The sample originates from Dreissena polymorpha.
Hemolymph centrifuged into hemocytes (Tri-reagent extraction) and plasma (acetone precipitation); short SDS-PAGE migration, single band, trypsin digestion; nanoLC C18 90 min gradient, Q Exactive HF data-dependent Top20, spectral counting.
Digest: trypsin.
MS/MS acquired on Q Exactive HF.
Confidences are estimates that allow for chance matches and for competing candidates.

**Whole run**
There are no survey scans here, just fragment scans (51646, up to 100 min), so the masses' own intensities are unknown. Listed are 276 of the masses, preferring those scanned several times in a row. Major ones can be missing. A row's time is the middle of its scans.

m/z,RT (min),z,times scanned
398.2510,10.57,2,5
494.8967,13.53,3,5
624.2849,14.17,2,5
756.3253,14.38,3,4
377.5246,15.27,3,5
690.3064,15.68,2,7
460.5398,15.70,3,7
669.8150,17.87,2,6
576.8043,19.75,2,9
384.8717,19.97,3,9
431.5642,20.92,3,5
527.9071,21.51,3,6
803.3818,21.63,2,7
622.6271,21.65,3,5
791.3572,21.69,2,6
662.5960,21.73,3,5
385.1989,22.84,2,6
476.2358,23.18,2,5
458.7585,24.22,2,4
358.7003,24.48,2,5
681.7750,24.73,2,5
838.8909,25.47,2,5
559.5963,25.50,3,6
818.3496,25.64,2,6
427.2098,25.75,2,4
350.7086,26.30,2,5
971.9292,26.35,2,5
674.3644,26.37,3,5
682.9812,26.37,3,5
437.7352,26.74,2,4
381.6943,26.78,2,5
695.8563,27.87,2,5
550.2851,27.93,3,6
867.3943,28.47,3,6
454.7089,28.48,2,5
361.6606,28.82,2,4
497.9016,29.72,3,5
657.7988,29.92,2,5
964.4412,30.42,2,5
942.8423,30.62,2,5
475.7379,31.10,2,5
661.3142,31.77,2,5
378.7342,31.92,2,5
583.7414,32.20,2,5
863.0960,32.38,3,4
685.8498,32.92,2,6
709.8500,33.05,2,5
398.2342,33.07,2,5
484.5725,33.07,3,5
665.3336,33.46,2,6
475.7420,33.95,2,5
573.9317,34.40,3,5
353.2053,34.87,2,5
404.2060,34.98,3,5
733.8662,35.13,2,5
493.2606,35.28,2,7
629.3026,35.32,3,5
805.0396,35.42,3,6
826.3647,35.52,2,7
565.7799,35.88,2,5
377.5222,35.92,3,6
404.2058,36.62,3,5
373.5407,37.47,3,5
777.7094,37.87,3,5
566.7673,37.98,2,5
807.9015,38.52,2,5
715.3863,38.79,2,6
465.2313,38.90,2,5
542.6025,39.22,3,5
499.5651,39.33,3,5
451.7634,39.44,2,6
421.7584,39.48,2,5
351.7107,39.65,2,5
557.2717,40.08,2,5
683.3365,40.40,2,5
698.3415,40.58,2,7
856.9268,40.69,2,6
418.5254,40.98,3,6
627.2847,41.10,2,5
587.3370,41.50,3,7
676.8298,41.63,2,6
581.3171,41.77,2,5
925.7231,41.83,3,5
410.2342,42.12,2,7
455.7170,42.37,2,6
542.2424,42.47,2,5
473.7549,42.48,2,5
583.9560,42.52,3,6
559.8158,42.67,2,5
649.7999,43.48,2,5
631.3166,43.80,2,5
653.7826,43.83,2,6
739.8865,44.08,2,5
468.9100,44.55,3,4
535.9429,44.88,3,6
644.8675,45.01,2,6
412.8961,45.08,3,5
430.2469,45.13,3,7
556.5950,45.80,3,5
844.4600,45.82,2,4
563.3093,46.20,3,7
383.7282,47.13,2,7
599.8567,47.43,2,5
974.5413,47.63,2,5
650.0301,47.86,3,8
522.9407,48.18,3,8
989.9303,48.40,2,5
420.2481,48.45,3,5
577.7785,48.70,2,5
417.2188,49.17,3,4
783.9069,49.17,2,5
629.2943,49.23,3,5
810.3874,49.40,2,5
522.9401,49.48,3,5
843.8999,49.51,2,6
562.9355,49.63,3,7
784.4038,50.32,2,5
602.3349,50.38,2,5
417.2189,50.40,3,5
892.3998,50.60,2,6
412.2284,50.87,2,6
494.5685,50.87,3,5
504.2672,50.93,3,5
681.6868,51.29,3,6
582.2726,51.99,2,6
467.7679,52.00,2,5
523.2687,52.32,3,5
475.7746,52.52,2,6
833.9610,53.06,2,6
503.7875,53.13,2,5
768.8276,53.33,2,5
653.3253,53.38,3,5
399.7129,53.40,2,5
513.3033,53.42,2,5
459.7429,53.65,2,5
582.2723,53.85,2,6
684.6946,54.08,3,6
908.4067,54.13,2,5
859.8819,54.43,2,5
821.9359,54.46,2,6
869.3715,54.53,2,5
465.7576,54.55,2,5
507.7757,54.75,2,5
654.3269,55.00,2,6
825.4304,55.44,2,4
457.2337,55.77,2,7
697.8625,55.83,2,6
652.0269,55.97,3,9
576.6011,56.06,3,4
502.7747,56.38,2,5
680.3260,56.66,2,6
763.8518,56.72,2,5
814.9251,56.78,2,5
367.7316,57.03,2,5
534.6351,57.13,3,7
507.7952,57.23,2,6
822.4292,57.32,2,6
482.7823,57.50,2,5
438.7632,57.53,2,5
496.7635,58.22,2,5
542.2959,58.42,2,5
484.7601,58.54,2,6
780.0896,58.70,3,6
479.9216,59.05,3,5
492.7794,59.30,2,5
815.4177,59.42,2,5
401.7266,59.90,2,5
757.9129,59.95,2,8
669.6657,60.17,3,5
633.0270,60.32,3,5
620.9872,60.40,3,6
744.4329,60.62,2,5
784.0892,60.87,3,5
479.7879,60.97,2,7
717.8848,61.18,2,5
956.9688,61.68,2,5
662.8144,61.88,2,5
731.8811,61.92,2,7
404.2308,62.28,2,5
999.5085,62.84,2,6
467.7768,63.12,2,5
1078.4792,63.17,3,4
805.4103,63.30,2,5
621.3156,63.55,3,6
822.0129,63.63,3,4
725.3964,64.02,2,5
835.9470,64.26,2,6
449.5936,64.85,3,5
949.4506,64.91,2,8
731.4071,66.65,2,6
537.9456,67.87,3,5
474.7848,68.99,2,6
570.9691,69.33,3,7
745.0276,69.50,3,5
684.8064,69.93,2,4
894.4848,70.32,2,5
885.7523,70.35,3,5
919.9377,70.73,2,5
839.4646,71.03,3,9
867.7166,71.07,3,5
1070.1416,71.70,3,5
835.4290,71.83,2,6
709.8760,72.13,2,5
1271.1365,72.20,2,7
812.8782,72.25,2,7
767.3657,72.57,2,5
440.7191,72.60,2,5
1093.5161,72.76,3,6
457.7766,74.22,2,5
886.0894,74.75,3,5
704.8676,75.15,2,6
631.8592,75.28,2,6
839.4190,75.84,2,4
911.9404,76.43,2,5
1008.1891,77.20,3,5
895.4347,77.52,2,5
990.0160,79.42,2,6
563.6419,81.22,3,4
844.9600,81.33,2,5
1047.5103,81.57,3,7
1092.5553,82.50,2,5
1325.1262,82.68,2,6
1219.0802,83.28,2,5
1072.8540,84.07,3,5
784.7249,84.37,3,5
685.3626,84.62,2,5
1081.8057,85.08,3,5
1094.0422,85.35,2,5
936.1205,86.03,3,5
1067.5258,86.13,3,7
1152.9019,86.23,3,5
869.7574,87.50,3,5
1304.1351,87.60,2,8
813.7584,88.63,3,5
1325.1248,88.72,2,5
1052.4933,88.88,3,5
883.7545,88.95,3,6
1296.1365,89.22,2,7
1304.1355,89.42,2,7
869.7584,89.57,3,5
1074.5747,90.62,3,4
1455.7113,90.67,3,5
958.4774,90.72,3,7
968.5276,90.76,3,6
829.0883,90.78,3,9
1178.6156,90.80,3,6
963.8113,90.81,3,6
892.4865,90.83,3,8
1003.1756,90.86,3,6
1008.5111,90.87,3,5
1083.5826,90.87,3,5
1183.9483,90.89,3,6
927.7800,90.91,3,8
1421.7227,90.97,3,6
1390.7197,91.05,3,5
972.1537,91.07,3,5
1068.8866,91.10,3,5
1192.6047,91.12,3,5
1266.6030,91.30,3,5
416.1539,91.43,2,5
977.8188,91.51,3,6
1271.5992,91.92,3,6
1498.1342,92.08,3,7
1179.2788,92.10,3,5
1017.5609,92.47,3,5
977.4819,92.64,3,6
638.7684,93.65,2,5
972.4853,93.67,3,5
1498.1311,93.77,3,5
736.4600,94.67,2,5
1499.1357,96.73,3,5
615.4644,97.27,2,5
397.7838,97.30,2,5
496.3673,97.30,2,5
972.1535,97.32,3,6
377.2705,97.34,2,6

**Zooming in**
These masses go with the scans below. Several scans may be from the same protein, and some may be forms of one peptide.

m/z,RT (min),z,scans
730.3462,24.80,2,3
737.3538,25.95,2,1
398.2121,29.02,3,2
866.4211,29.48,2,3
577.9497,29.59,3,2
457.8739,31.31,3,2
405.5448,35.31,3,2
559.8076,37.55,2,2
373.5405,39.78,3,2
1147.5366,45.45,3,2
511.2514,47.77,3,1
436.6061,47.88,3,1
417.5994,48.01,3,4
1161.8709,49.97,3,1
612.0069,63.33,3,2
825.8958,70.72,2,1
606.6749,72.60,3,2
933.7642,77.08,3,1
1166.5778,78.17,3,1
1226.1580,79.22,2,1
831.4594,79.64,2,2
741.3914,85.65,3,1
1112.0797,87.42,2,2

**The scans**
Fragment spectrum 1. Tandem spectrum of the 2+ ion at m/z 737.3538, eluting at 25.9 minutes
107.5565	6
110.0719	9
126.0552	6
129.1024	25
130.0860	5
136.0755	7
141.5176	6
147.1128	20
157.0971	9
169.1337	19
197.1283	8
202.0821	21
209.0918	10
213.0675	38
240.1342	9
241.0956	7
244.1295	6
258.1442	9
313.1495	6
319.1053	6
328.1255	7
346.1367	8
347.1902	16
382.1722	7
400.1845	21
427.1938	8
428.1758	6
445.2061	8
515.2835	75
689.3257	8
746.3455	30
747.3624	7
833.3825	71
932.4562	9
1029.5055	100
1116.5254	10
Peak identities: 129.1024 a2, 130.0860 y1-NH3, 147.1128 y1, 157.0971 b2, 169.1337 int. PV-CO, 197.1283 int. PV, 202.0821 int. SN, 240.1342 int. PAA, 244.1295 b3, 258.1442 y2-H2O, 319.1053 int. SGC(+71.04), 346.1367 int. GSNS, 347.1902 y3, 427.1938 b5-H2O, 428.1758 b5-NH3, 445.2061 b5, 515.2835 y5, 689.3257 y6, 746.3455 y7, 833.3825 y8, 932.4562 y9, 1029.5055 y10, 1116.5254 y11
Match: VGSNSPVSGC(+71.04)PAAEK
Chance of being right: 0.90

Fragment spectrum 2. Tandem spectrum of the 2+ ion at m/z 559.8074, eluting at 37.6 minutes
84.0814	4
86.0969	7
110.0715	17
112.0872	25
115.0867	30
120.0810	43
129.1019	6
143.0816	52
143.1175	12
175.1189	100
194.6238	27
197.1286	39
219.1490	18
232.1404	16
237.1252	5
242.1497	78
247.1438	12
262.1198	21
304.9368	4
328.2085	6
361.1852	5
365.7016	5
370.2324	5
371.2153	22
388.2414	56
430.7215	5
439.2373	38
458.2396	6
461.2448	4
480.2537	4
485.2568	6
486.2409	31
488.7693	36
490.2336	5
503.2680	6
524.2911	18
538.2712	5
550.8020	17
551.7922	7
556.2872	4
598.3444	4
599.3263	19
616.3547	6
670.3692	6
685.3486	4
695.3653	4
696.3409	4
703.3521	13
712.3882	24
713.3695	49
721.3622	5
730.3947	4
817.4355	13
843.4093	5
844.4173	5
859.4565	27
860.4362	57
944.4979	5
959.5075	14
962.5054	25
Peak identities: 86.0969 imm L/I, 112.0872 imm R-NH3, 115.0867 a2, 120.0810 imm F, 143.0816 b2, 175.1189 y1, 219.1490 int. VF-CO, 242.1497 b3, 247.1438 int. VF, 262.1198 int. FN, 361.1852 int. VFN, 365.7016 y6++, 370.2324 y3-H2O, 371.2153 y3-NH3, 388.2414 y3, 430.7215 y7-NH3++, 439.2373 y7++, 480.2537 y8-NH3++, 485.2568 b5-H2O, 486.2409 b5-NH3, 488.7693 y8++, 490.2336 int. FNLD, 524.2911 y9++, 550.8020 precursor-H2O++, 599.3263 b6-NH3, 712.3882 y6-H2O, 713.3695 b7-H2O, 730.3947 y6, 859.4565 y7-H2O, 860.4362 y7-NH3, 944.4979 b9, 959.5075 y8-NH3
Match: AAVFNLDGRR
Chance of being right: 0.99

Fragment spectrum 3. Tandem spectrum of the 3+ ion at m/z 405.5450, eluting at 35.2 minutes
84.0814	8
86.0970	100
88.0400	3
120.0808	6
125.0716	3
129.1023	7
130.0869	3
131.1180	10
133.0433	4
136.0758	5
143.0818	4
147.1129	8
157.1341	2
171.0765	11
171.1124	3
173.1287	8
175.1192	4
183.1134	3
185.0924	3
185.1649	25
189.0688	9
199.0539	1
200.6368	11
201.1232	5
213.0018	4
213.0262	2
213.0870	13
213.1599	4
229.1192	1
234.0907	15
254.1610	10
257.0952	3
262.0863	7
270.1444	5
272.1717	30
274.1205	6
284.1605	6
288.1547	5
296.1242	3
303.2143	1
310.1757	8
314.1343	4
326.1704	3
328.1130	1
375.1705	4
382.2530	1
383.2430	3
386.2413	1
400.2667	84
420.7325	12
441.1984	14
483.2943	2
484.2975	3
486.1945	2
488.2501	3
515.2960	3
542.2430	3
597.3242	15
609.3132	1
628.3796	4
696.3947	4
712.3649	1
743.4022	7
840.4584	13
Peak identities: 84.0814 imm K-NH3, 86.0970 imm L/I, 88.0400 imm D, 129.1023 y1-H2O, 130.0869 y1-NH3, 133.0433 imm C(cam), 147.1129 y1, 185.0924 int. PD-CO, 200.6368 y3++, 201.1232 int. DI-CO, 213.0870 int. PD, 229.1192 int. DI, 234.0907 int. C(+57.02)T-CO, 254.1610 int. PR, 262.0863 int. C(+57.02)T, 274.1205 b2, 296.1242 int. TPD-H2O, 303.2143 y2, 314.1343 int. TPD, 326.1704 int. PDI, 375.1705 b3, 383.2430 y3-NH3, 400.2667 y3, 420.7325 y7++, 441.1984 int. PDID, 515.2960 y4, 628.3796 y5, 743.4022 y6, 840.4584 y7
Match: IC(+57.02)TPDIDPRK
Chance of being right: 0.99

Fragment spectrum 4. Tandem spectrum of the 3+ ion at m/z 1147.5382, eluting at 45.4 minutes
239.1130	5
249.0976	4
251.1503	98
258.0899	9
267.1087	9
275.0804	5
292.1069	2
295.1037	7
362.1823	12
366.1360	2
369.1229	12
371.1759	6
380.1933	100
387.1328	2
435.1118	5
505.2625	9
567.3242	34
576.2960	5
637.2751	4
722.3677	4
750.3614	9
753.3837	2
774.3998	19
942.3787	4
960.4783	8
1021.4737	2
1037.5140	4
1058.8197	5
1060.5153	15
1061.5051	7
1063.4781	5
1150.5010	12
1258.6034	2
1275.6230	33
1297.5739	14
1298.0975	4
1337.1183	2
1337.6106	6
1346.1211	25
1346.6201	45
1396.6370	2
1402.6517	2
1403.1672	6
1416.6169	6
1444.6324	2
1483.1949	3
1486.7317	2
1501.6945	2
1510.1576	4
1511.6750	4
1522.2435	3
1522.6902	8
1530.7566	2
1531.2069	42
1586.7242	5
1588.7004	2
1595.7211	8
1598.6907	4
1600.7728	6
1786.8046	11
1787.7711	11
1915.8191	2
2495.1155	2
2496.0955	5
Peak identities: 239.1130 int. TH, 249.0976 int. HE-H2O, 251.1503 b2, 258.0899 int. PC(+57.02), 267.1087 int. HE, 362.1823 b3-H2O, 369.1229 int. EPC(+57.02)-H2O, 371.1759 int. PC(+57.02)L, 380.1933 b3, 387.1328 int. EPC(+57.02), 567.3242 y4, 637.2751 b5, 722.3677 a6, 750.3614 b6, 753.3837 y6, 960.4783 y15++, 1037.5140 y8, 1060.5153 y17++, 1258.6034 y10-NH3, 1275.6230 y10, 1337.1183 y22-H2O++, 1337.6106 y22-NH3++, 1346.1211 y22++, 1346.6201 y22++ iso1, 1402.6517 y23++, 1522.6902 y25-NH3++, 1531.2069 y25++, 1586.7242 y26-H2O++, 1595.7211 y26++, 1600.7728 y13
Match: LHEPC(+57.02)LPAQC(+57.02)DAEYRPLDTHFHADTYKR
Chance of being right: 0.90
Likely co-fragmented peptide: C(+57.02)GGC(+57.02)C(+57.02)TSDVFSC(+57.02)EPTATQEK (2+), giving 275.0804 b3, 435.1118 b4, 505.2625 y4, 576.2960 y5, 774.3998 y7, 1150.5010 y10, 1297.5739 y11, 1396.6370 y12, 1511.6750 y13, 1598.6907 y14

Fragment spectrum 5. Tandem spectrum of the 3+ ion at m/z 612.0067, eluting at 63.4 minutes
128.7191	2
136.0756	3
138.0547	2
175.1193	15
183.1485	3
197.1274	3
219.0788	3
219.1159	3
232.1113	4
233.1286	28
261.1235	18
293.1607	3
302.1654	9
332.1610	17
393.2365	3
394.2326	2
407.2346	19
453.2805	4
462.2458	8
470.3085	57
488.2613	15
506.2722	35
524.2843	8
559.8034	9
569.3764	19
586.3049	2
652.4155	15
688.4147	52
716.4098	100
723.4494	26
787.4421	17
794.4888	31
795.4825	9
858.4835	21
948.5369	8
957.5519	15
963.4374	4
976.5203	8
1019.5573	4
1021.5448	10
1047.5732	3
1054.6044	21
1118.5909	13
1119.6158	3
Peak identities: 136.0756 imm Y, 175.1193 y1, 197.1274 int. VP, 219.0788 int. AM(+15.99), 233.1286 int. PY-CO, 261.1235 int. PY, 293.1607 b5-H2O++, 302.1654 b5++, 332.1610 int. PYA, 394.2326 y7++, 407.2346 b7++, 453.2805 y4-NH3, 470.3085 y4, 488.2613 b4-H2O, 506.2722 b4, 524.2843 b9++, 559.8034 b10++, 569.3764 y5, 586.3049 b5-NH3, 652.4155 y6-CH4SO, 688.4147 a6, 716.4098 b6, 723.4494 y7-CH4SO, 787.4421 y7, 794.4888 y8-CH4SO, 858.4835 y8, 957.5519 y9-CH4SO, 976.5203 b8, 1021.5448 y9, 1047.5732 b9, 1054.6044 y10-CH4SO, 1118.5909 b10
Match: RFTTPLPYAAM(+15.99)VPVVR
Chance of being right: 0.99

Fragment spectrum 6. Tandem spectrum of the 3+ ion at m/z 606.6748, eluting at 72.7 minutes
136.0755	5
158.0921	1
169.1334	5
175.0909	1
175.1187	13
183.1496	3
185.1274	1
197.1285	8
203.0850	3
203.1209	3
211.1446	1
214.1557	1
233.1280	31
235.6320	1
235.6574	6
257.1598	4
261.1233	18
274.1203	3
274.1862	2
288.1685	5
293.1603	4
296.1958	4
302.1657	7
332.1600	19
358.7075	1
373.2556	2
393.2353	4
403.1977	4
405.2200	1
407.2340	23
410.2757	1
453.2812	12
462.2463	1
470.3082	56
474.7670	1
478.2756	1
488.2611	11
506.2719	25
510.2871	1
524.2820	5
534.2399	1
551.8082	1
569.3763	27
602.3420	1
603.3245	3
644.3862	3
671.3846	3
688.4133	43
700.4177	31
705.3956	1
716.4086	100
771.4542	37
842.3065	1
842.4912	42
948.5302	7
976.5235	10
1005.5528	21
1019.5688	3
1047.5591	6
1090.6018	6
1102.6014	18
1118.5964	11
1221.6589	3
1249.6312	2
Compared with scan 5, this peptide measures about 16.00 Da lighter. Recurring here: that scan's b7++, b8, b9, b9++, b10, y1, y4 and y5. Moved by the same mass: that scan's y7 to 771.4542, y8 to 842.4912, y9 to 1005.5528.
Peak identities: 136.0755 imm Y, 158.0921 y1-NH3, 169.1334 int. VP-CO, 175.0909 int. AM-CO, 175.1187 y1, 183.1496 int. PL-CO, 197.1285 int. VP, 203.0850 int. AM, 211.1446 int. PL, 233.1280 int. PY-CO, 235.6574 y4++, 257.1598 y2-NH3, 261.1233 int. PY, 274.1203 int. AAM, 274.1862 y2, 293.1603 b5-H2O++, 296.1958 int. VPV, 302.1657 b5++, 332.1600 int. PYA, 358.7075 b6++, 373.2556 y3, 403.1977 int. PYAA, 405.2200 b3, 407.2340 b7++, 453.2812 y4-NH3, 470.3082 y4, 478.2756 a4, 488.2611 b4-H2O, 506.2719 b4, 524.2820 b9++, 534.2399 int. PYAAM, 551.8082 y10++, 569.3763 y5, 603.3245 b5, 688.4133 a6, 700.4177 y6, 716.4086 b6, 771.4542 y7, 842.4912 y8, 948.5302 a8, 976.5235 b8, 1005.5528 y9, 1019.5688 a9, 1047.5591 b9, 1090.6018 a10, 1102.6014 y10, 1118.5964 b10, 1249.6312 b11
Match: RFTTPLPYAAMVPVVR
Chance of being right: 0.99

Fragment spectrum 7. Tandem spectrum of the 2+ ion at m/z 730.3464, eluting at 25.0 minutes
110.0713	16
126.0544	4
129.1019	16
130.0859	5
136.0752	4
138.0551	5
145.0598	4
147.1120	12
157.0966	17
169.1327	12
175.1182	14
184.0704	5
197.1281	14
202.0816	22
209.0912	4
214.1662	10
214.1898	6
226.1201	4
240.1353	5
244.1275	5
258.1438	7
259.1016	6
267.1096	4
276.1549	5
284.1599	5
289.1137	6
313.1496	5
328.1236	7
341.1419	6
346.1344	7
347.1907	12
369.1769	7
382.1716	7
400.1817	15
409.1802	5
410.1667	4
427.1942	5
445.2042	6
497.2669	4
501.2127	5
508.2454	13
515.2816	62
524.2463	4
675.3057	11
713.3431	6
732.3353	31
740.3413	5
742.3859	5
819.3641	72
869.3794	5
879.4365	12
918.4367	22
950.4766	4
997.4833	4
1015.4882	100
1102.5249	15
Against scan 1, this peptide measures about 14.01 Da lighter. Shared peaks include scan 1's b2, b3, b5, y1, y3 and y5. Moved by the same mass: that scan's y6 to 675.3057, y7 to 732.3353, y8 to 819.3641, y9 to 918.4367, y10 to 1015.4882.
Peak identities: 129.1019 a2, 130.0859 y1-NH3, 145.0598 int. GS, 147.1120 y1, 157.0966 b2, 169.1327 int. PV-CO, 184.0704 int. SN-H2O, 197.1281 int. PV, 202.0816 int. SN, 226.1201 b3-H2O, 240.1353 int. PAA, 244.1275 b3, 258.1438 y2-H2O, 259.1016 int. GSN, 276.1549 y2, 284.1599 int. SPV, 289.1137 int. SNS, 341.1419 b4-NH3, 346.1344 int. GSNS, 347.1907 y3, 369.1769 int. PAAE, 427.1942 b5-H2O, 445.2042 b5, 497.2669 y5-H2O, 501.2127 int. PVSGC(+57.02), 508.2454 y10++, 515.2816 y5, 524.2463 b6-H2O, 675.3057 y6, 732.3353 y7, 819.3641 y8, 918.4367 y9, 997.4833 y10-H2O, 1015.4882 y10, 1102.5249 y11
Match: VGSNSPVSGC(+57.02)PAAEK
Chance of being right: 0.99

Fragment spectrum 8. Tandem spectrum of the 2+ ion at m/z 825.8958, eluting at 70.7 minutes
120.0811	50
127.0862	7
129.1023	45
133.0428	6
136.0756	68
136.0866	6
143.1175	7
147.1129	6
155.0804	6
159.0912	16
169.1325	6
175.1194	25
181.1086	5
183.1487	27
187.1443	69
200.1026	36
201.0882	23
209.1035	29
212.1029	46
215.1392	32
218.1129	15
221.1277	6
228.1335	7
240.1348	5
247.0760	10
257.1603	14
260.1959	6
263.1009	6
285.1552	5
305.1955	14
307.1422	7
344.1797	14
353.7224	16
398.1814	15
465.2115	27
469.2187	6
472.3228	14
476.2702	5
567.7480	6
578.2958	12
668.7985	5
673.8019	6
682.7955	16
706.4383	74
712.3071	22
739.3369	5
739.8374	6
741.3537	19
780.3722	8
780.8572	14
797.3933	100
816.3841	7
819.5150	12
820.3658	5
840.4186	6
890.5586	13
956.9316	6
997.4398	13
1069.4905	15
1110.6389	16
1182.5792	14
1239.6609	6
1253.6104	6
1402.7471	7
Peak identities: 129.1023 y1-H2O, 133.0428 imm C(cam), 136.0756 imm Y, 147.1129 y1, 159.0912 imm W, 212.1029 b2, 307.1422 y2, 398.1814 b3, 465.2115 y4, 469.2187 b4, 578.2958 y5, 741.3537 y6, 840.4186 y7, 1069.4905 y9, 1182.5792 y10, 1253.6104 y11
Match: PNWALDNVYIGTC(+57.02)K
Chance of being right: 0.90

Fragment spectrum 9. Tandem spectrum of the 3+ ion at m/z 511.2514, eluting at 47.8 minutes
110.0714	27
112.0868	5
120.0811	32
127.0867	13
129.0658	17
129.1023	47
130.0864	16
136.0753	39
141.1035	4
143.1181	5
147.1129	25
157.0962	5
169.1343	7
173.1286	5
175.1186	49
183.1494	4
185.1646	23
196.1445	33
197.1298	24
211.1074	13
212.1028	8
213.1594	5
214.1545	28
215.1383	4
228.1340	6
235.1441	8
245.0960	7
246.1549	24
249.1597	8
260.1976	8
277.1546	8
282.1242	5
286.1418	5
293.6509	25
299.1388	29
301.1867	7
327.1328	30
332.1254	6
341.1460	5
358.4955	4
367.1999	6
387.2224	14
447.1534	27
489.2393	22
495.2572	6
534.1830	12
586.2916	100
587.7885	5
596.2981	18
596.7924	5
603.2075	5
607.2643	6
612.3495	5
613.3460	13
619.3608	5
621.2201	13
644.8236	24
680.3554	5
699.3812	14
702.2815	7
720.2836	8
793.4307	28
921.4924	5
Peak identities: 112.0868 imm R-NH3, 157.0962 a2, 175.1186 y1, 246.1549 y2, 293.6509 y5++, 332.1254 b3, 341.1460 int. PNE, 447.1534 int. PM(+15.99)SD, 489.2393 y4, 534.1830 b5, 586.2916 y5, 603.2075 b6-H2O, 621.2201 b6, 699.3812 y6, 720.2836 b7
Match: SPM(+15.99)SDSVLLPNEAR
Chance of being right: 0.99

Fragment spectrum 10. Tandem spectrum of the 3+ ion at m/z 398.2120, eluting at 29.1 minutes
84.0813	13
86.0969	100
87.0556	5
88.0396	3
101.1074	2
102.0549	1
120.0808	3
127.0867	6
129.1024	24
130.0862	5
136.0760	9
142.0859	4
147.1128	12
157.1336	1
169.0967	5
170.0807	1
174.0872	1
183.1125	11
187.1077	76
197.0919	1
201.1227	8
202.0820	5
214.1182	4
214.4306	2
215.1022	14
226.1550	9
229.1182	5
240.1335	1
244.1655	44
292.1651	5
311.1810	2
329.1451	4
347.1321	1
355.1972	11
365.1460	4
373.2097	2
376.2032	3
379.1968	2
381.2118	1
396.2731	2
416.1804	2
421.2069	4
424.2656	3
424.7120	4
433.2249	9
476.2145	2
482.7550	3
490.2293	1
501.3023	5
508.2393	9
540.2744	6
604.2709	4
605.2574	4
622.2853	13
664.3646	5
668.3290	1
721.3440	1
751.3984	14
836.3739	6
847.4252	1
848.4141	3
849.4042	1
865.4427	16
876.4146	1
Peak identities: 84.0813 imm K-NH3, 86.0969 imm L/I, 87.0556 imm N, 88.0396 imm D, 101.1074 imm K, 102.0549 imm E, 129.1024 y1-H2O, 130.0862 y1-NH3, 136.0760 imm Y, 147.1128 y1, 174.0872 int. NS-CO, 187.1077 y3++, 201.1227 a2, 202.0820 int. NS, 214.1182 int. VN, 215.1022 int. DV, 226.1550 y2-H2O, 229.1182 b2, 244.1655 y2, 292.1651 int. YK, 329.1451 int. DVN, 347.1321 int. NSY-H2O, 355.1972 y3-H2O, 365.1460 int. NSY, 373.2097 y3, 376.2032 y6++, 379.1968 int. SYK, 416.1804 int. DVNS, 421.2069 int. YKE, 424.7120 y7-NH3++, 433.2249 y7++, 482.7550 y8++, 501.3023 y4, 508.2393 int. SYKE, 540.2744 y9++, 664.3646 y5, 751.3984 y6, 847.4252 y7-H2O, 848.4141 y7-NH3, 865.4427 y7
Match: LDVNSYKEPK
Chance of being right: 0.99

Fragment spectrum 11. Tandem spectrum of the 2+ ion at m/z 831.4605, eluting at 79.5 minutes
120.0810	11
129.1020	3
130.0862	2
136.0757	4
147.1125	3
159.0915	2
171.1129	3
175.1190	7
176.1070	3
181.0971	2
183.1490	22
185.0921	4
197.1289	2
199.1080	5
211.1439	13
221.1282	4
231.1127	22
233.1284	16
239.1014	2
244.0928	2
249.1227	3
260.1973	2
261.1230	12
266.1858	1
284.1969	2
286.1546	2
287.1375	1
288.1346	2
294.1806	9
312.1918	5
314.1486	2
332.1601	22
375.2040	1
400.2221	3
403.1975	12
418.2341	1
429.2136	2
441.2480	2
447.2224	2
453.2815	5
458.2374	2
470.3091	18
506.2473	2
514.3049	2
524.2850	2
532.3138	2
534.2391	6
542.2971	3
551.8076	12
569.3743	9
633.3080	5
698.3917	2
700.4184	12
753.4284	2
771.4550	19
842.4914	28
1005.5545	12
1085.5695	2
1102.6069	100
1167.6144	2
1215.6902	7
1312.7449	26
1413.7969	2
Compared with scan 6, this peptide measures about 156.10 Da lighter. The peaks in common include that scan's y4, y5, y6, y7, y8, y9, y10 and y10++. Shifted by that mass: scan 6's b3 to 249.1227 (b2 here), b5 to 447.2224 (b4 here).
Peak identities: 120.0810 imm F, 136.0757 imm Y, 171.1129 int. TP-CO, 175.1190 y1, 181.0971 int. TP-H2O, 183.1490 int. PL-CO, 197.1289 int. VP, 199.1080 int. TP, 211.1439 int. PL, 221.1282 a2, 231.1127 b2-H2O, 233.1284 int. PY-CO, 249.1227 b2, 261.1230 int. PY, 294.1806 int. TPL-H2O, 312.1918 int. TPL, 332.1601 b3-H2O, 403.1975 int. PYAA, 429.2136 b4-H2O, 447.2224 b4, 453.2815 y4-NH3, 470.3091 y4, 534.2391 int. PYAAM, 542.2971 b5-H2O, 551.8076 y10++, 569.3743 y5, 633.3080 int. PYAAMV, 698.3917 y13-H2O++, 700.4184 y6, 771.4550 y7, 842.4914 y8, 1005.5545 y9, 1102.6069 y10, 1215.6902 y11, 1312.7449 y12, 1413.7969 y13
Match: FTTPLPYAAMVPVVR
Chance of being right: 0.99

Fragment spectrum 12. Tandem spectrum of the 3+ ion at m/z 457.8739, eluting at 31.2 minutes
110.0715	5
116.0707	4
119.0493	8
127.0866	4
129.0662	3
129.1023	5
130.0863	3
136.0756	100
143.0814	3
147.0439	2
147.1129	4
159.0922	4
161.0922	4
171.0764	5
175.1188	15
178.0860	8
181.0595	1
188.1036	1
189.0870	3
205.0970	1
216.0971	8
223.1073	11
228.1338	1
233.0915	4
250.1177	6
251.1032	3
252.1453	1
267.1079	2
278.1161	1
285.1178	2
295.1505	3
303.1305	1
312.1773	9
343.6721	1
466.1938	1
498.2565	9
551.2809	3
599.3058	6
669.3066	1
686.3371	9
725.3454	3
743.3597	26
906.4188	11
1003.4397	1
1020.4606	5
Peak identities: 110.0715 imm H, 136.0756 imm Y, 159.0922 imm W, 161.0922 int. ST-CO, 171.0764 int. ST-H2O, 175.1188 y1, 188.1036 int. TN-CO, 189.0870 int. ST, 216.0971 int. TN, 223.1073 a2, 233.0915 b2-H2O, 250.1177 int. NY-CO, 251.1032 b2, 278.1161 int. NY, 285.1178 int. STN-H2O, 295.1505 y2-NH3, 303.1305 int. STN, 312.1773 y2, 343.6721 y5++, 466.1938 b4, 498.2565 y3, 599.3058 y4, 669.3066 y5-NH3, 686.3371 y5, 725.3454 y6-H2O, 743.3597 y6, 906.4188 y7, 1003.4397 y8-NH3, 1020.4606 y8
Match: YSTNYGSTWHR
Chance of being right: 0.99

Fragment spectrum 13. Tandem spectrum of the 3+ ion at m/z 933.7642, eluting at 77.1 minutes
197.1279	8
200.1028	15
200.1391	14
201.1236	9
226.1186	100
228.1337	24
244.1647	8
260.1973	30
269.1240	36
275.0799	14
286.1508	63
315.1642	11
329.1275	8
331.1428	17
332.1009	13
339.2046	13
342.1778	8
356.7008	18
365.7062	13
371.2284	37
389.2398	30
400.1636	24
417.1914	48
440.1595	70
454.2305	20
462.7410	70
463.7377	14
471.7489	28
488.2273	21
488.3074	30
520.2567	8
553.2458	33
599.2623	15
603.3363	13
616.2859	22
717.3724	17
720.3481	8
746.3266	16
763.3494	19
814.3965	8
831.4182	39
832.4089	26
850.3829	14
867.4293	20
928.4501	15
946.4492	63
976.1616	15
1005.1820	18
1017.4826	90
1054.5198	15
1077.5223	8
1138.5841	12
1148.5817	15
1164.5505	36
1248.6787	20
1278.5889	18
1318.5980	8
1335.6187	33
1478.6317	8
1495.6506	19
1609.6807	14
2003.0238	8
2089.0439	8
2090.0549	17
Peak identities: 200.1028 int. AQ, 200.1391 int. LN-CO, 201.1236 int. SL, 228.1337 int. LN, 260.1973 y2, 269.1240 b2-NH3, 275.0799 int. NC(+57.02), 286.1508 b2, 315.1642 int. SLN, 331.1428 int. MAQ, 332.1009 int. NC(+57.02)G, 342.1778 int. NLN, 371.2284 y3-H2O, 389.2398 y3, 400.1636 b3-NH3, 417.1914 b3, 488.2273 b4, 488.3074 y4, 599.2623 b5-NH3, 603.3363 y5, 616.2859 b5, 717.3724 y6, 746.3266 b6-NH3, 763.3494 b6, 814.3965 y7-NH3, 831.4182 y7, 850.3829 b7, 928.4501 y8-H2O, 946.4492 y8, 1017.4826 y9, 1077.5223 b9, 1164.5505 y10, 1278.5889 y11, 1318.5980 y12-NH3, 1335.6187 y12, 1478.6317 y13-NH3, 1495.6506 y13, 1609.6807 y14
Match: NK(+43.01)MAQFSLNLNC(+57.02)GNFADNNDVELK
Chance of being right: 0.90

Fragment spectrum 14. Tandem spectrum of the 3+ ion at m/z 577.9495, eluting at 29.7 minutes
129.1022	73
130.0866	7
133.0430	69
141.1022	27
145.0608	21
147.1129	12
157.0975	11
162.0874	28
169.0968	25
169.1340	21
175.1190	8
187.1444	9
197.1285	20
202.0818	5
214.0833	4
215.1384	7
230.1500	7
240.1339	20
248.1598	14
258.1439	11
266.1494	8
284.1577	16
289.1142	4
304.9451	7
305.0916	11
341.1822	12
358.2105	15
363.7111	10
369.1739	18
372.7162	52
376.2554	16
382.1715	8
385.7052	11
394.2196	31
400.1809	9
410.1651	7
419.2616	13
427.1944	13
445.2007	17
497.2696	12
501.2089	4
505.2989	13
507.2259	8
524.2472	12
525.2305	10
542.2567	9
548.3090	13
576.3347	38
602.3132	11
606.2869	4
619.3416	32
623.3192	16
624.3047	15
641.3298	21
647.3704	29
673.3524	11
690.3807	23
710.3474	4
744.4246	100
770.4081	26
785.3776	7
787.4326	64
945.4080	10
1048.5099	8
Compared with scan 7, the neutral mass is about 272.15 Da heavier. Recurring here: scan 7's b2, b5 and y1. Moved by the same mass: scan 7's y2 to 548.3090 (y4 here), y3 to 619.3416 (y5 here), y5 to 787.4326 (y7 here).
Peak identities: 129.1022 a2, 130.0866 y1-NH3, 133.0430 imm C(cam), 141.1022 int. PA-CO, 145.0608 int. GS, 147.1129 y1, 157.0975 b2, 169.0968 int. PA, 169.1340 int. PV-CO, 197.1285 int. PV, 202.0818 int. SN, 230.1500 y2-H2O, 240.1339 int. PAA, 248.1598 y2, 289.1142 int. SNS, 305.0916 int. SGC(+57.02), 341.1822 int. PVSG, 385.7052 y7-NH3++, 394.2196 y7++, 419.2616 y3, 427.1944 b5-H2O, 445.2007 b5, 524.2472 b6-H2O, 525.2305 b6-NH3, 542.2567 b6, 548.3090 y4, 602.3132 y5-NH3, 619.3416 y5, 623.3192 b7-H2O, 624.3047 b7-NH3, 641.3298 b7, 673.3524 y6-NH3, 690.3807 y6, 710.3474 b8-H2O, 770.4081 y7-NH3, 785.3776 b9, 787.4326 y7, 945.4080 b10
Match: VGSNSPVSGC(+57.02)PAAEK(+43.01)TK
Chance of being right: 0.90

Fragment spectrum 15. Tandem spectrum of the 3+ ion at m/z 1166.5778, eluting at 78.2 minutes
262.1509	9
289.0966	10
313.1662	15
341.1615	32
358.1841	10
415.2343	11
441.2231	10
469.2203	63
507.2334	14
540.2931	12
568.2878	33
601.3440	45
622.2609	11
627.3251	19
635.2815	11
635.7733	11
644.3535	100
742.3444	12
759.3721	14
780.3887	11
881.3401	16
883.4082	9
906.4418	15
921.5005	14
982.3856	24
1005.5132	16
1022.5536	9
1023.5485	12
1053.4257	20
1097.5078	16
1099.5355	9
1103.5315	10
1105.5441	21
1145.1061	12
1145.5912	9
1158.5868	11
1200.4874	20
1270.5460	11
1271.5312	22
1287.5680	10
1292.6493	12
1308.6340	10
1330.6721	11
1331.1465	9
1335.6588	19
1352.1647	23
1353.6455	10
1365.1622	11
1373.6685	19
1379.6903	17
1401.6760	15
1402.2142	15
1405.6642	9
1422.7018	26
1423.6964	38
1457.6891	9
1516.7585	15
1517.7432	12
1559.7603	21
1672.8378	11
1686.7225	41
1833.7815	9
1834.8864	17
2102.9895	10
Peak identities: 262.1509 y2, 341.1615 int. PGW, 415.2343 y3-H2O, 469.2203 int. PGWQ, 568.2878 int. PGWQV, 627.3251 y6-NH3, 644.3535 y6, 742.3444 y7-NH3, 759.3721 y7, 780.3887 y15++, 906.4418 y8, 1005.5132 y9, 1292.6493 y25-H2O++, 1335.6588 y13, 1365.1622 y27-NH3++, 1373.6685 y27++, 1405.6642 y14-NH3, 1422.7018 y14, 1423.6964 y14 iso1, 1559.7603 y15, 1672.8378 y16
Match: ALPGWQVSGGNVDLTC(+57.02)GIIHSGSSVVFDGPGK(+43.01)SR
Chance of being right: 0.35

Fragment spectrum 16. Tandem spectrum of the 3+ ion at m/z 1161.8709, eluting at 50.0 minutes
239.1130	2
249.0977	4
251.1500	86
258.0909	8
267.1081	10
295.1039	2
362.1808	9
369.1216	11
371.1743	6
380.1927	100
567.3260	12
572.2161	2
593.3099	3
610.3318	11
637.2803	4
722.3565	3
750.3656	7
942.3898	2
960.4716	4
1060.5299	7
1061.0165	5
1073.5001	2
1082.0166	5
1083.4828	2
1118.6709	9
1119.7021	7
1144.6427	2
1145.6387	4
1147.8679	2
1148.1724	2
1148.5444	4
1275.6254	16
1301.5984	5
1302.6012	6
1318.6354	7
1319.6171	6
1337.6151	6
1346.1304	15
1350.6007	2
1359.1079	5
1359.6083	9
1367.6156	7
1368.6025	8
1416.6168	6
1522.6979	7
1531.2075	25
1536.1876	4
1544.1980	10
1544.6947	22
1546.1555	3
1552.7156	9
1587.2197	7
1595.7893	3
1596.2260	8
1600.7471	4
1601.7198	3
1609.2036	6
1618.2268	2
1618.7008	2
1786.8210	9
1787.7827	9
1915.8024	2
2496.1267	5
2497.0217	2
Peak identities: 239.1130 int. TH, 249.0977 int. HE-H2O, 251.1500 b2, 258.0909 int. PC(+57.02), 267.1081 int. HE, 362.1808 b3-H2O, 371.1743 int. PC(+57.02)L, 380.1927 b3, 572.2161 int. PAQC(+57.02)D, 593.3099 y4-NH3, 610.3318 y4, 637.2803 b5, 750.3656 b6, 1073.5001 y17-NH3++, 1082.0166 y17++, 1083.4828 b18++, 1301.5984 y10-NH3, 1302.6012 y10-NH3 iso1, 1318.6354 y10, 1359.1079 y22-NH3++, 1359.6083 y22-NH3++ iso1, 1367.6156 y22++, 1416.6168 y11-NH3, 1544.1980 y25-NH3++, 1544.6947 y25-NH3++ iso1, 1552.7156 y25++
Match: LHEPC(+57.02)LPAQC(+57.02)DAEYRPLDTHFHADTYK(+43.01)R
Chance of being right: 0.30

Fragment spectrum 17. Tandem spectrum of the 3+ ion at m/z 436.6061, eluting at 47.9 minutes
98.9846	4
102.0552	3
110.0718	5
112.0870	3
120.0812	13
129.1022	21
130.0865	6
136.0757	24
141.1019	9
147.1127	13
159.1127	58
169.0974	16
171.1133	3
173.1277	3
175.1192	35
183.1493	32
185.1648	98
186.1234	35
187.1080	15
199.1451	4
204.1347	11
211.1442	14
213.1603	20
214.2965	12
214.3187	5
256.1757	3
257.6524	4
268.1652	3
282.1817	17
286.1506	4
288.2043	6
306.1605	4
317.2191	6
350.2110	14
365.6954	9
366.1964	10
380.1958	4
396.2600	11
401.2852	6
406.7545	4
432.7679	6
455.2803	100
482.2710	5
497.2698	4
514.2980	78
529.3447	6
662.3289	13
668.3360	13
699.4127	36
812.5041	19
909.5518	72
Peak identities: 102.0552 imm E, 112.0870 imm R-NH3, 159.1127 int. VS-CO, 169.0974 int. VS-H2O, 175.1192 y1, 183.1493 int. PL-CO, 185.1648 a2, 187.1080 int. VS, 211.1442 int. PL, 213.1603 b2, 257.6524 y4++, 282.1817 b3-H2O, 286.1506 y2-H2O, 350.2110 y5++, 396.2600 int. PLK(+57.02), 406.7545 y6++, 455.2803 y7++, 497.2698 y4-NH3, 514.2980 y4, 699.4127 y5, 812.5041 y6, 909.5518 y7
Match: LVSVPLK(+57.02)PIER
Chance of being right: 0.90

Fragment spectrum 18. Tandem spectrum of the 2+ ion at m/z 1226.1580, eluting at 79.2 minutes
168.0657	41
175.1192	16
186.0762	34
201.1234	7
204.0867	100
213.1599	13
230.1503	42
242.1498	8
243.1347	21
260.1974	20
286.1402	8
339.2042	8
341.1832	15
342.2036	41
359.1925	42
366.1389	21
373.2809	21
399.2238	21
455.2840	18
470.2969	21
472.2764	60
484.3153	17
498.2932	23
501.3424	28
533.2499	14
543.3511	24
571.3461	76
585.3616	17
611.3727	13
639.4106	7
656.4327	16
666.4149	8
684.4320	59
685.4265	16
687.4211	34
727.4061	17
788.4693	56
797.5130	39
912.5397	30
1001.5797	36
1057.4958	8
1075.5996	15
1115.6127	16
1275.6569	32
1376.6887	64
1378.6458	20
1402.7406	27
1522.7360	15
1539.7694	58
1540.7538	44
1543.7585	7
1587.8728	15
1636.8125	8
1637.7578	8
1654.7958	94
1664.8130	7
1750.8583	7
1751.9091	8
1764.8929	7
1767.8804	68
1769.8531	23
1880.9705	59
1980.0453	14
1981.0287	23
Peak identities: 201.1234 int. VT, 213.1599 int. LV, 230.1503 b2, 242.1498 int. QL, 243.1347 int. EL, 260.1974 y2, 341.1832 b3-H2O, 342.2036 int. ELV, 359.1925 b3, 373.2809 y3, 455.2840 int. ELVL, 470.2969 int. KELV, 472.2764 b4, 484.3153 y4-NH3, 501.3424 y4, 543.3511 a5, 571.3461 b5, 656.4327 a6, 666.4149 b6-H2O, 684.4320 b6, 687.4211 y5, 788.4693 y6, 797.5130 b7, 912.5397 b8, 1001.5797 y9, 1075.5996 b9, 1115.6127 y10, 1275.6569 y11, 1376.6887 y12, 1522.7360 y13-NH3, 1539.7694 y13, 1637.7578 y14-NH3, 1654.7958 y14, 1750.8583 y15-NH3, 1764.8929 b16, 1767.8804 y15, 1880.9705 y16, 1980.0453 y17
Match: TKELVLLDYTC(+57.02)NGGVTWQLLK
Chance of being right: 0.99

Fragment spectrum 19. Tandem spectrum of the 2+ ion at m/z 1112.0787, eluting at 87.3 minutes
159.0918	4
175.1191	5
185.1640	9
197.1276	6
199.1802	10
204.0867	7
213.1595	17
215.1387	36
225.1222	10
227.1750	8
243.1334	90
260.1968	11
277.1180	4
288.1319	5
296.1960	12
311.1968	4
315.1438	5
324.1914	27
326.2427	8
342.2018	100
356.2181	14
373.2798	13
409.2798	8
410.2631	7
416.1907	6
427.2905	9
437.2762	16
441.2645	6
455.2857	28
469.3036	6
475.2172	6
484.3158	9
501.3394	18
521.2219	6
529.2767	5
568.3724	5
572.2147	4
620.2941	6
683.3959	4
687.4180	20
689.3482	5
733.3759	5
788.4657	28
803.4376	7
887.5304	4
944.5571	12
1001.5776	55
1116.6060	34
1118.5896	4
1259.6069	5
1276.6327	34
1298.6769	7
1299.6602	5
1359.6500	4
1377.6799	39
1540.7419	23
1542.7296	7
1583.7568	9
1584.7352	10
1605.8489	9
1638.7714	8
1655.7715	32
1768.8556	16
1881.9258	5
Compared with scan 18, the neutral mass is about 228.16 Da lighter. Recurring here: that scan's y2, y3, y4, y5, y6 and y9.
Peak identities: 159.0918 imm W, 185.1640 int. LV-CO, 199.1802 int. LL-CO, 213.1595 int. LV, 215.1387 a2, 225.1222 b2-H2O, 227.1750 int. LL, 243.1334 b2, 260.1968 y2, 288.1319 int. TW, 315.1438 int. WQ, 324.1914 b3-H2O, 326.2427 int. LVL, 342.2018 b3, 373.2798 y3, 416.1907 int. TWQ, 427.2905 a4, 437.2762 b4-H2O, 455.2857 b4, 484.3158 y4-NH3, 501.3394 y4, 529.2767 int. TWQL, 568.3724 b5, 683.3959 b6, 687.4180 y5, 689.3482 y12++, 788.4657 y6, 887.5304 y7, 944.5571 y8, 1001.5776 y9, 1116.6060 y10, 1259.6069 y11-NH3, 1276.6327 y11, 1377.6799 y12, 1540.7419 y13, 1655.7715 y14, 1768.8556 y15, 1881.9258 y16
Match: ELVLLDYTC(+57.02)N(+0.98)GGVTWQLLK
Chance of being right: 0.99

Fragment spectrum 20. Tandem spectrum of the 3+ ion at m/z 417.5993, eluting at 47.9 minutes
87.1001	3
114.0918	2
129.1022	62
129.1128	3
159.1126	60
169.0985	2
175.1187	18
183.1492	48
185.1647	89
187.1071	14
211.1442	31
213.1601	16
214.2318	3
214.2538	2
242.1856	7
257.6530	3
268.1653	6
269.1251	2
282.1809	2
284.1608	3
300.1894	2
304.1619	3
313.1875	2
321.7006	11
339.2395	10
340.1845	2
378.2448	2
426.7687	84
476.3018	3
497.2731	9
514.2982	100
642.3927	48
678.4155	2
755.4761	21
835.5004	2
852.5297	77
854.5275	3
Compared with scan 17, the neutral mass is about 57.02 Da lighter. Recurring here: that scan's b2, y1, y4 and y4++. Shifted by that mass, divided by the ion's charge: that scan's y5 to 642.3927, y5++ to 321.7006, y6 to 755.4761, y6++ to 378.2448, y7 to 852.5297.
Peak identities: 129.1128 imm R, 159.1126 int. VS-CO, 169.0985 int. VS-H2O, 175.1187 y1, 183.1492 int. PL-CO, 185.1647 a2, 187.1071 int. VS, 211.1442 int. PL, 213.1601 b2, 242.1856 int. LK, 257.6530 y4++, 282.1809 b3-H2O, 284.1608 int. SVP, 300.1894 b3, 304.1619 y2, 313.1875 y5-NH3++, 321.7006 y5++, 339.2395 int. PLK, 340.1845 int. PIE, 378.2448 y6++, 426.7687 y7++, 476.3018 y8++, 497.2731 y4-NH3, 514.2982 y4, 642.3927 y5, 678.4155 int. PLKPIE, 755.4761 y6, 835.5004 y7-NH3, 852.5297 y7
Match: LVSVPLKPIER
Chance of being right: 0.99

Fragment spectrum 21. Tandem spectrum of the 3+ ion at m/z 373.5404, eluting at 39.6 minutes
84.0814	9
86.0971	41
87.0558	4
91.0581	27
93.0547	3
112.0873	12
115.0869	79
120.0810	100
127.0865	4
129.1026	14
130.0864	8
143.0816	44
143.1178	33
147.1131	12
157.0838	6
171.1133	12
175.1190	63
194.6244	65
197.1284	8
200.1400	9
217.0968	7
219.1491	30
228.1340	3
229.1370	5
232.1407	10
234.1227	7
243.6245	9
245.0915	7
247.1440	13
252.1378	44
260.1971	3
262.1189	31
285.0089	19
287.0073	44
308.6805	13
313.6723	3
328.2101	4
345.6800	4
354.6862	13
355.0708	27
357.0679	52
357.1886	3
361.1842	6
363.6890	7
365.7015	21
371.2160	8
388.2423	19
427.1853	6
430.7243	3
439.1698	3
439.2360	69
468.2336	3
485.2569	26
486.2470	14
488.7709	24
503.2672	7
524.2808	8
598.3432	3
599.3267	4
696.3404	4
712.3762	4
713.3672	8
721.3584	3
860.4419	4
Same neutral mass as scan 2, at another charge, but 2 min later. Recurring here: that scan's b2, y1, y3, y6++, y7++ and y8++.
Peak identities: 86.0971 imm L/I, 87.0558 imm N, 112.0873 imm R-NH3, 115.0869 a2, 120.0810 imm F, 143.0816 b2, 143.1178 int. AV-CO, 171.1133 int. AV, 175.1190 y1, 194.6244 y3++, 200.1400 int. NL-CO, 219.1491 int. VF-CO, 228.1340 int. NL, 234.1227 int. FN-CO, 243.6245 y4-NH3++, 247.1440 int. VF, 252.1378 y4++, 262.1189 int. FN, 308.6805 y5++, 357.1886 y6-NH3++, 361.1842 int. VFN, 365.7015 y6++, 371.2160 y3-NH3, 388.2423 y3, 430.7243 y7-NH3++, 439.2360 y7++, 485.2569 y4-H2O, 486.2470 y4-NH3, 488.7709 y8++, 713.3672 b7-H2O, 860.4419 y7-NH3
Match: AAVFNLDGRR
Chance of being right: 0.99

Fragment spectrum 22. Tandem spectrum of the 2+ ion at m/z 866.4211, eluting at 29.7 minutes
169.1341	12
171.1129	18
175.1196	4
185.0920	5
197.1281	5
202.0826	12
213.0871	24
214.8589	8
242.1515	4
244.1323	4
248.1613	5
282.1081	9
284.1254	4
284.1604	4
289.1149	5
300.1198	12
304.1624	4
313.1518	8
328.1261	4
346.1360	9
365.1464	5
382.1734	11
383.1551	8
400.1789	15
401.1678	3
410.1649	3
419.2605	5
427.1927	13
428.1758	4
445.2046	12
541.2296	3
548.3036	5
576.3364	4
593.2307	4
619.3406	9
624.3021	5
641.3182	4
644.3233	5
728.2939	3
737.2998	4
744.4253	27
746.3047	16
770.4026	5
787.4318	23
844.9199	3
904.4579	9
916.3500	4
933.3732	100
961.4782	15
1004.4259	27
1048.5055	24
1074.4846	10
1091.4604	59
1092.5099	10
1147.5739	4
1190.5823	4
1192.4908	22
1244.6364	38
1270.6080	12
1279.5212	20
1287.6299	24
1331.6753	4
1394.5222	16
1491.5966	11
Same neutral mass as scan 14, in a different charge state and at about the same time. Shared peaks include scan 14's b5, b7, y2, y3, y4, y5 and y7.
Peak identities: 244.1323 b3, 248.1613 y2, 419.2605 y3, 427.1927 b5-H2O, 428.1758 b5-NH3, 445.2046 b5, 548.3036 y4, 619.3406 y5, 624.3021 b7-NH3, 641.3182 b7, 644.3233 y12++, 770.4026 y7-NH3, 787.4318 y7, 1074.4846 y10-NH3, 1190.5823 y11, 1270.6080 y12-NH3, 1287.6299 y12
Match: VGSNSPVSGC(+57.02)PAAEK(+43.01)TK
Chance of being right: 0.85

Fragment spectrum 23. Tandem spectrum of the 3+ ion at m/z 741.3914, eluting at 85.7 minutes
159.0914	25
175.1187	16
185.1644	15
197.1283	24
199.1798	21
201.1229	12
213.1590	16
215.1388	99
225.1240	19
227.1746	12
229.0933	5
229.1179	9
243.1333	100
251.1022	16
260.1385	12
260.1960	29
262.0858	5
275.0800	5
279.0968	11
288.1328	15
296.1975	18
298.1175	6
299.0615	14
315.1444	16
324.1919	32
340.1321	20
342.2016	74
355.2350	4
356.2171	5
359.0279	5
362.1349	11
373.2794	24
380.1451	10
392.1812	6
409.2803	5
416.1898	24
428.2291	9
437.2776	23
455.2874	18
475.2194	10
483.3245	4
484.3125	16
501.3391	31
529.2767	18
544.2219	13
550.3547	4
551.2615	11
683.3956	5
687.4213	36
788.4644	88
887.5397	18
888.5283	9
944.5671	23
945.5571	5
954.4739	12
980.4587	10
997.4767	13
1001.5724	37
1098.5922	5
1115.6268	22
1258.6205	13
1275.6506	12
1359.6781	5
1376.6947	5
Against scan 19, the neutral mass is about 0.99 Da lighter. Recurring here: that scan's b6, y2, y3, y4, y5, y6, y7 and y9. Shifted by that mass: that scan's y10 to 1115.6268, y11 to 1275.6506, y12 to 1376.6947.
Peak identities: 159.0914 imm W, 185.1644 int. LV-CO, 199.1798 int. LL-CO, 201.1229 int. VT, 213.1590 int. LV, 215.1388 a2, 225.1240 b2-H2O, 227.1746 int. LL, 229.0933 int. NGG, 229.1179 int. LD, 243.1333 b2, 251.1022 int. DY-CO, 260.1385 int. TW-CO, 260.1960 y2, 262.0858 int. TC(+57.02), 275.0800 int. C(+57.02)N, 279.0968 int. DY, 288.1328 int. TW, 315.1444 int. WQ, 324.1919 b3-H2O, 342.2016 b3, 355.2350 int. QLL, 362.1349 int. DYT-H2O, 373.2794 y3, 380.1451 int. DYT, 392.1812 int. LDY, 416.1898 int. TWQ, 428.2291 int. WQL, 437.2776 b4-H2O, 455.2874 b4, 483.3245 y4-H2O, 484.3125 y4-NH3, 501.3391 y4, 529.2767 int. TWQL, 550.3547 b5-H2O, 683.3956 b6, 687.4213 y5, 788.4644 y6, 887.5397 y7, 1001.5724 y9, 1098.5922 y10-NH3, 1115.6268 y10, 1258.6205 y11-NH3, 1275.6506 y11, 1359.6781 y12-NH3, 1376.6947 y12
Match: ELVLLDYTC(+57.02)NGGVTWQLLK
Chance of being right: 0.99

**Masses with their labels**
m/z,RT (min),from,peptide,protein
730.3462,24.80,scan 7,VGSNSPVSGC(+57.02)PAAEK,Reelin (A0A9D4RW06)
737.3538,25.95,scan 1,VGSNSPVSGC(+71.04)PAAEK,Reelin (A0A9D4RW06)
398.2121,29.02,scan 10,LDVNSYKEPK,Reelin (A0A9D4RW06)
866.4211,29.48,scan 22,VGSNSPVSGC(+57.02)PAAEK(+43.01)TK,Reelin (A0A9D4RW06)
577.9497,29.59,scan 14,VGSNSPVSGC(+57.02)PAAEK(+43.01)TK,Reelin (A0A9D4RW06)
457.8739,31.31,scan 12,YSTNYGSTWHR,Reelin (A0A9D4RW06)
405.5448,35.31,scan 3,IC(+57.02)TPDIDPRK,Reelin (A0A9D4RW06)
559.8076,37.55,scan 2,AAVFNLDGRR,Reelin (A0A9D4RW06)
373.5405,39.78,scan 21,AAVFNLDGRR,Reelin (A0A9D4RW06)
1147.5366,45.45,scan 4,LHEPC(+57.02)LPAQC(+57.02)DAEYRPLDTHFHADTYKR,Reelin (A0A9D4RW06)
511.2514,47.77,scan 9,SPM(+15.99)SDSVLLPNEAR,Reelin (A0A9D4RW06)
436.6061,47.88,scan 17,LVSVPLK(+57.02)PIER,Reelin (A0A9D4RW06)
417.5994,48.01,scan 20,LVSVPLKPIER,Reelin (A0A9D4RW06)
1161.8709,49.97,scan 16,LHEPC(+57.02)LPAQC(+57.02)DAEYRPLDTHFHADTYK(+43.01)R (only a guess),"Reelin (A0A9D4RW06), if the peptide is right"
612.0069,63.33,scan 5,RFTTPLPYAAM(+15.99)VPVVR,Reelin (A0A9D4RW06)
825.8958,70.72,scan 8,PNWALDNVYIGTC(+57.02)K,Reelin (A0A9D4RW06)
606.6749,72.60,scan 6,RFTTPLPYAAMVPVVR,Reelin (A0A9D4RW06)
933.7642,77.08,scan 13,NK(+43.01)MAQFSLNLNC(+57.02)GNFADNNDVELK,Reelin (A0A9D4RW06)
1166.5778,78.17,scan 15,ALPGWQVSGGNVDLTC(+57.02)GIIHSGSSVVFDGPGK(+43.01)SR (only a guess),"Reelin (A0A9D4RW06), if the peptide is right"
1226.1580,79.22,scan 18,TKELVLLDYTC(+57.02)NGGVTWQLLK,Reelin (A0A9D4RW06)
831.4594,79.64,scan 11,FTTPLPYAAMVPVVR,Reelin (A0A9D4RW06)
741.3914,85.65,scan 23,ELVLLDYTC(+57.02)NGGVTWQLLK,Reelin (A0A9D4RW06)
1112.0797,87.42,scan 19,ELVLLDYTC(+57.02)N(+0.98)GGVTWQLLK,Reelin (A0A9D4RW06)

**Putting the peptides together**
- Scans 1, 2, 3, 4, 5, 6, 7, 8, 9, 10, 11, 12, 13, 14, 17, 18, 19, 20, 21, 22 and 23: 15 peptides of Reelin (DPMN_004902, A0A9D4RW06). These scans cover residues 572-581, 624-644, 685-747, 750-765, 776-789, 860-869, 890-925 and 934-947 of its 1178 residues. Scans 15 and 16 may belong here too.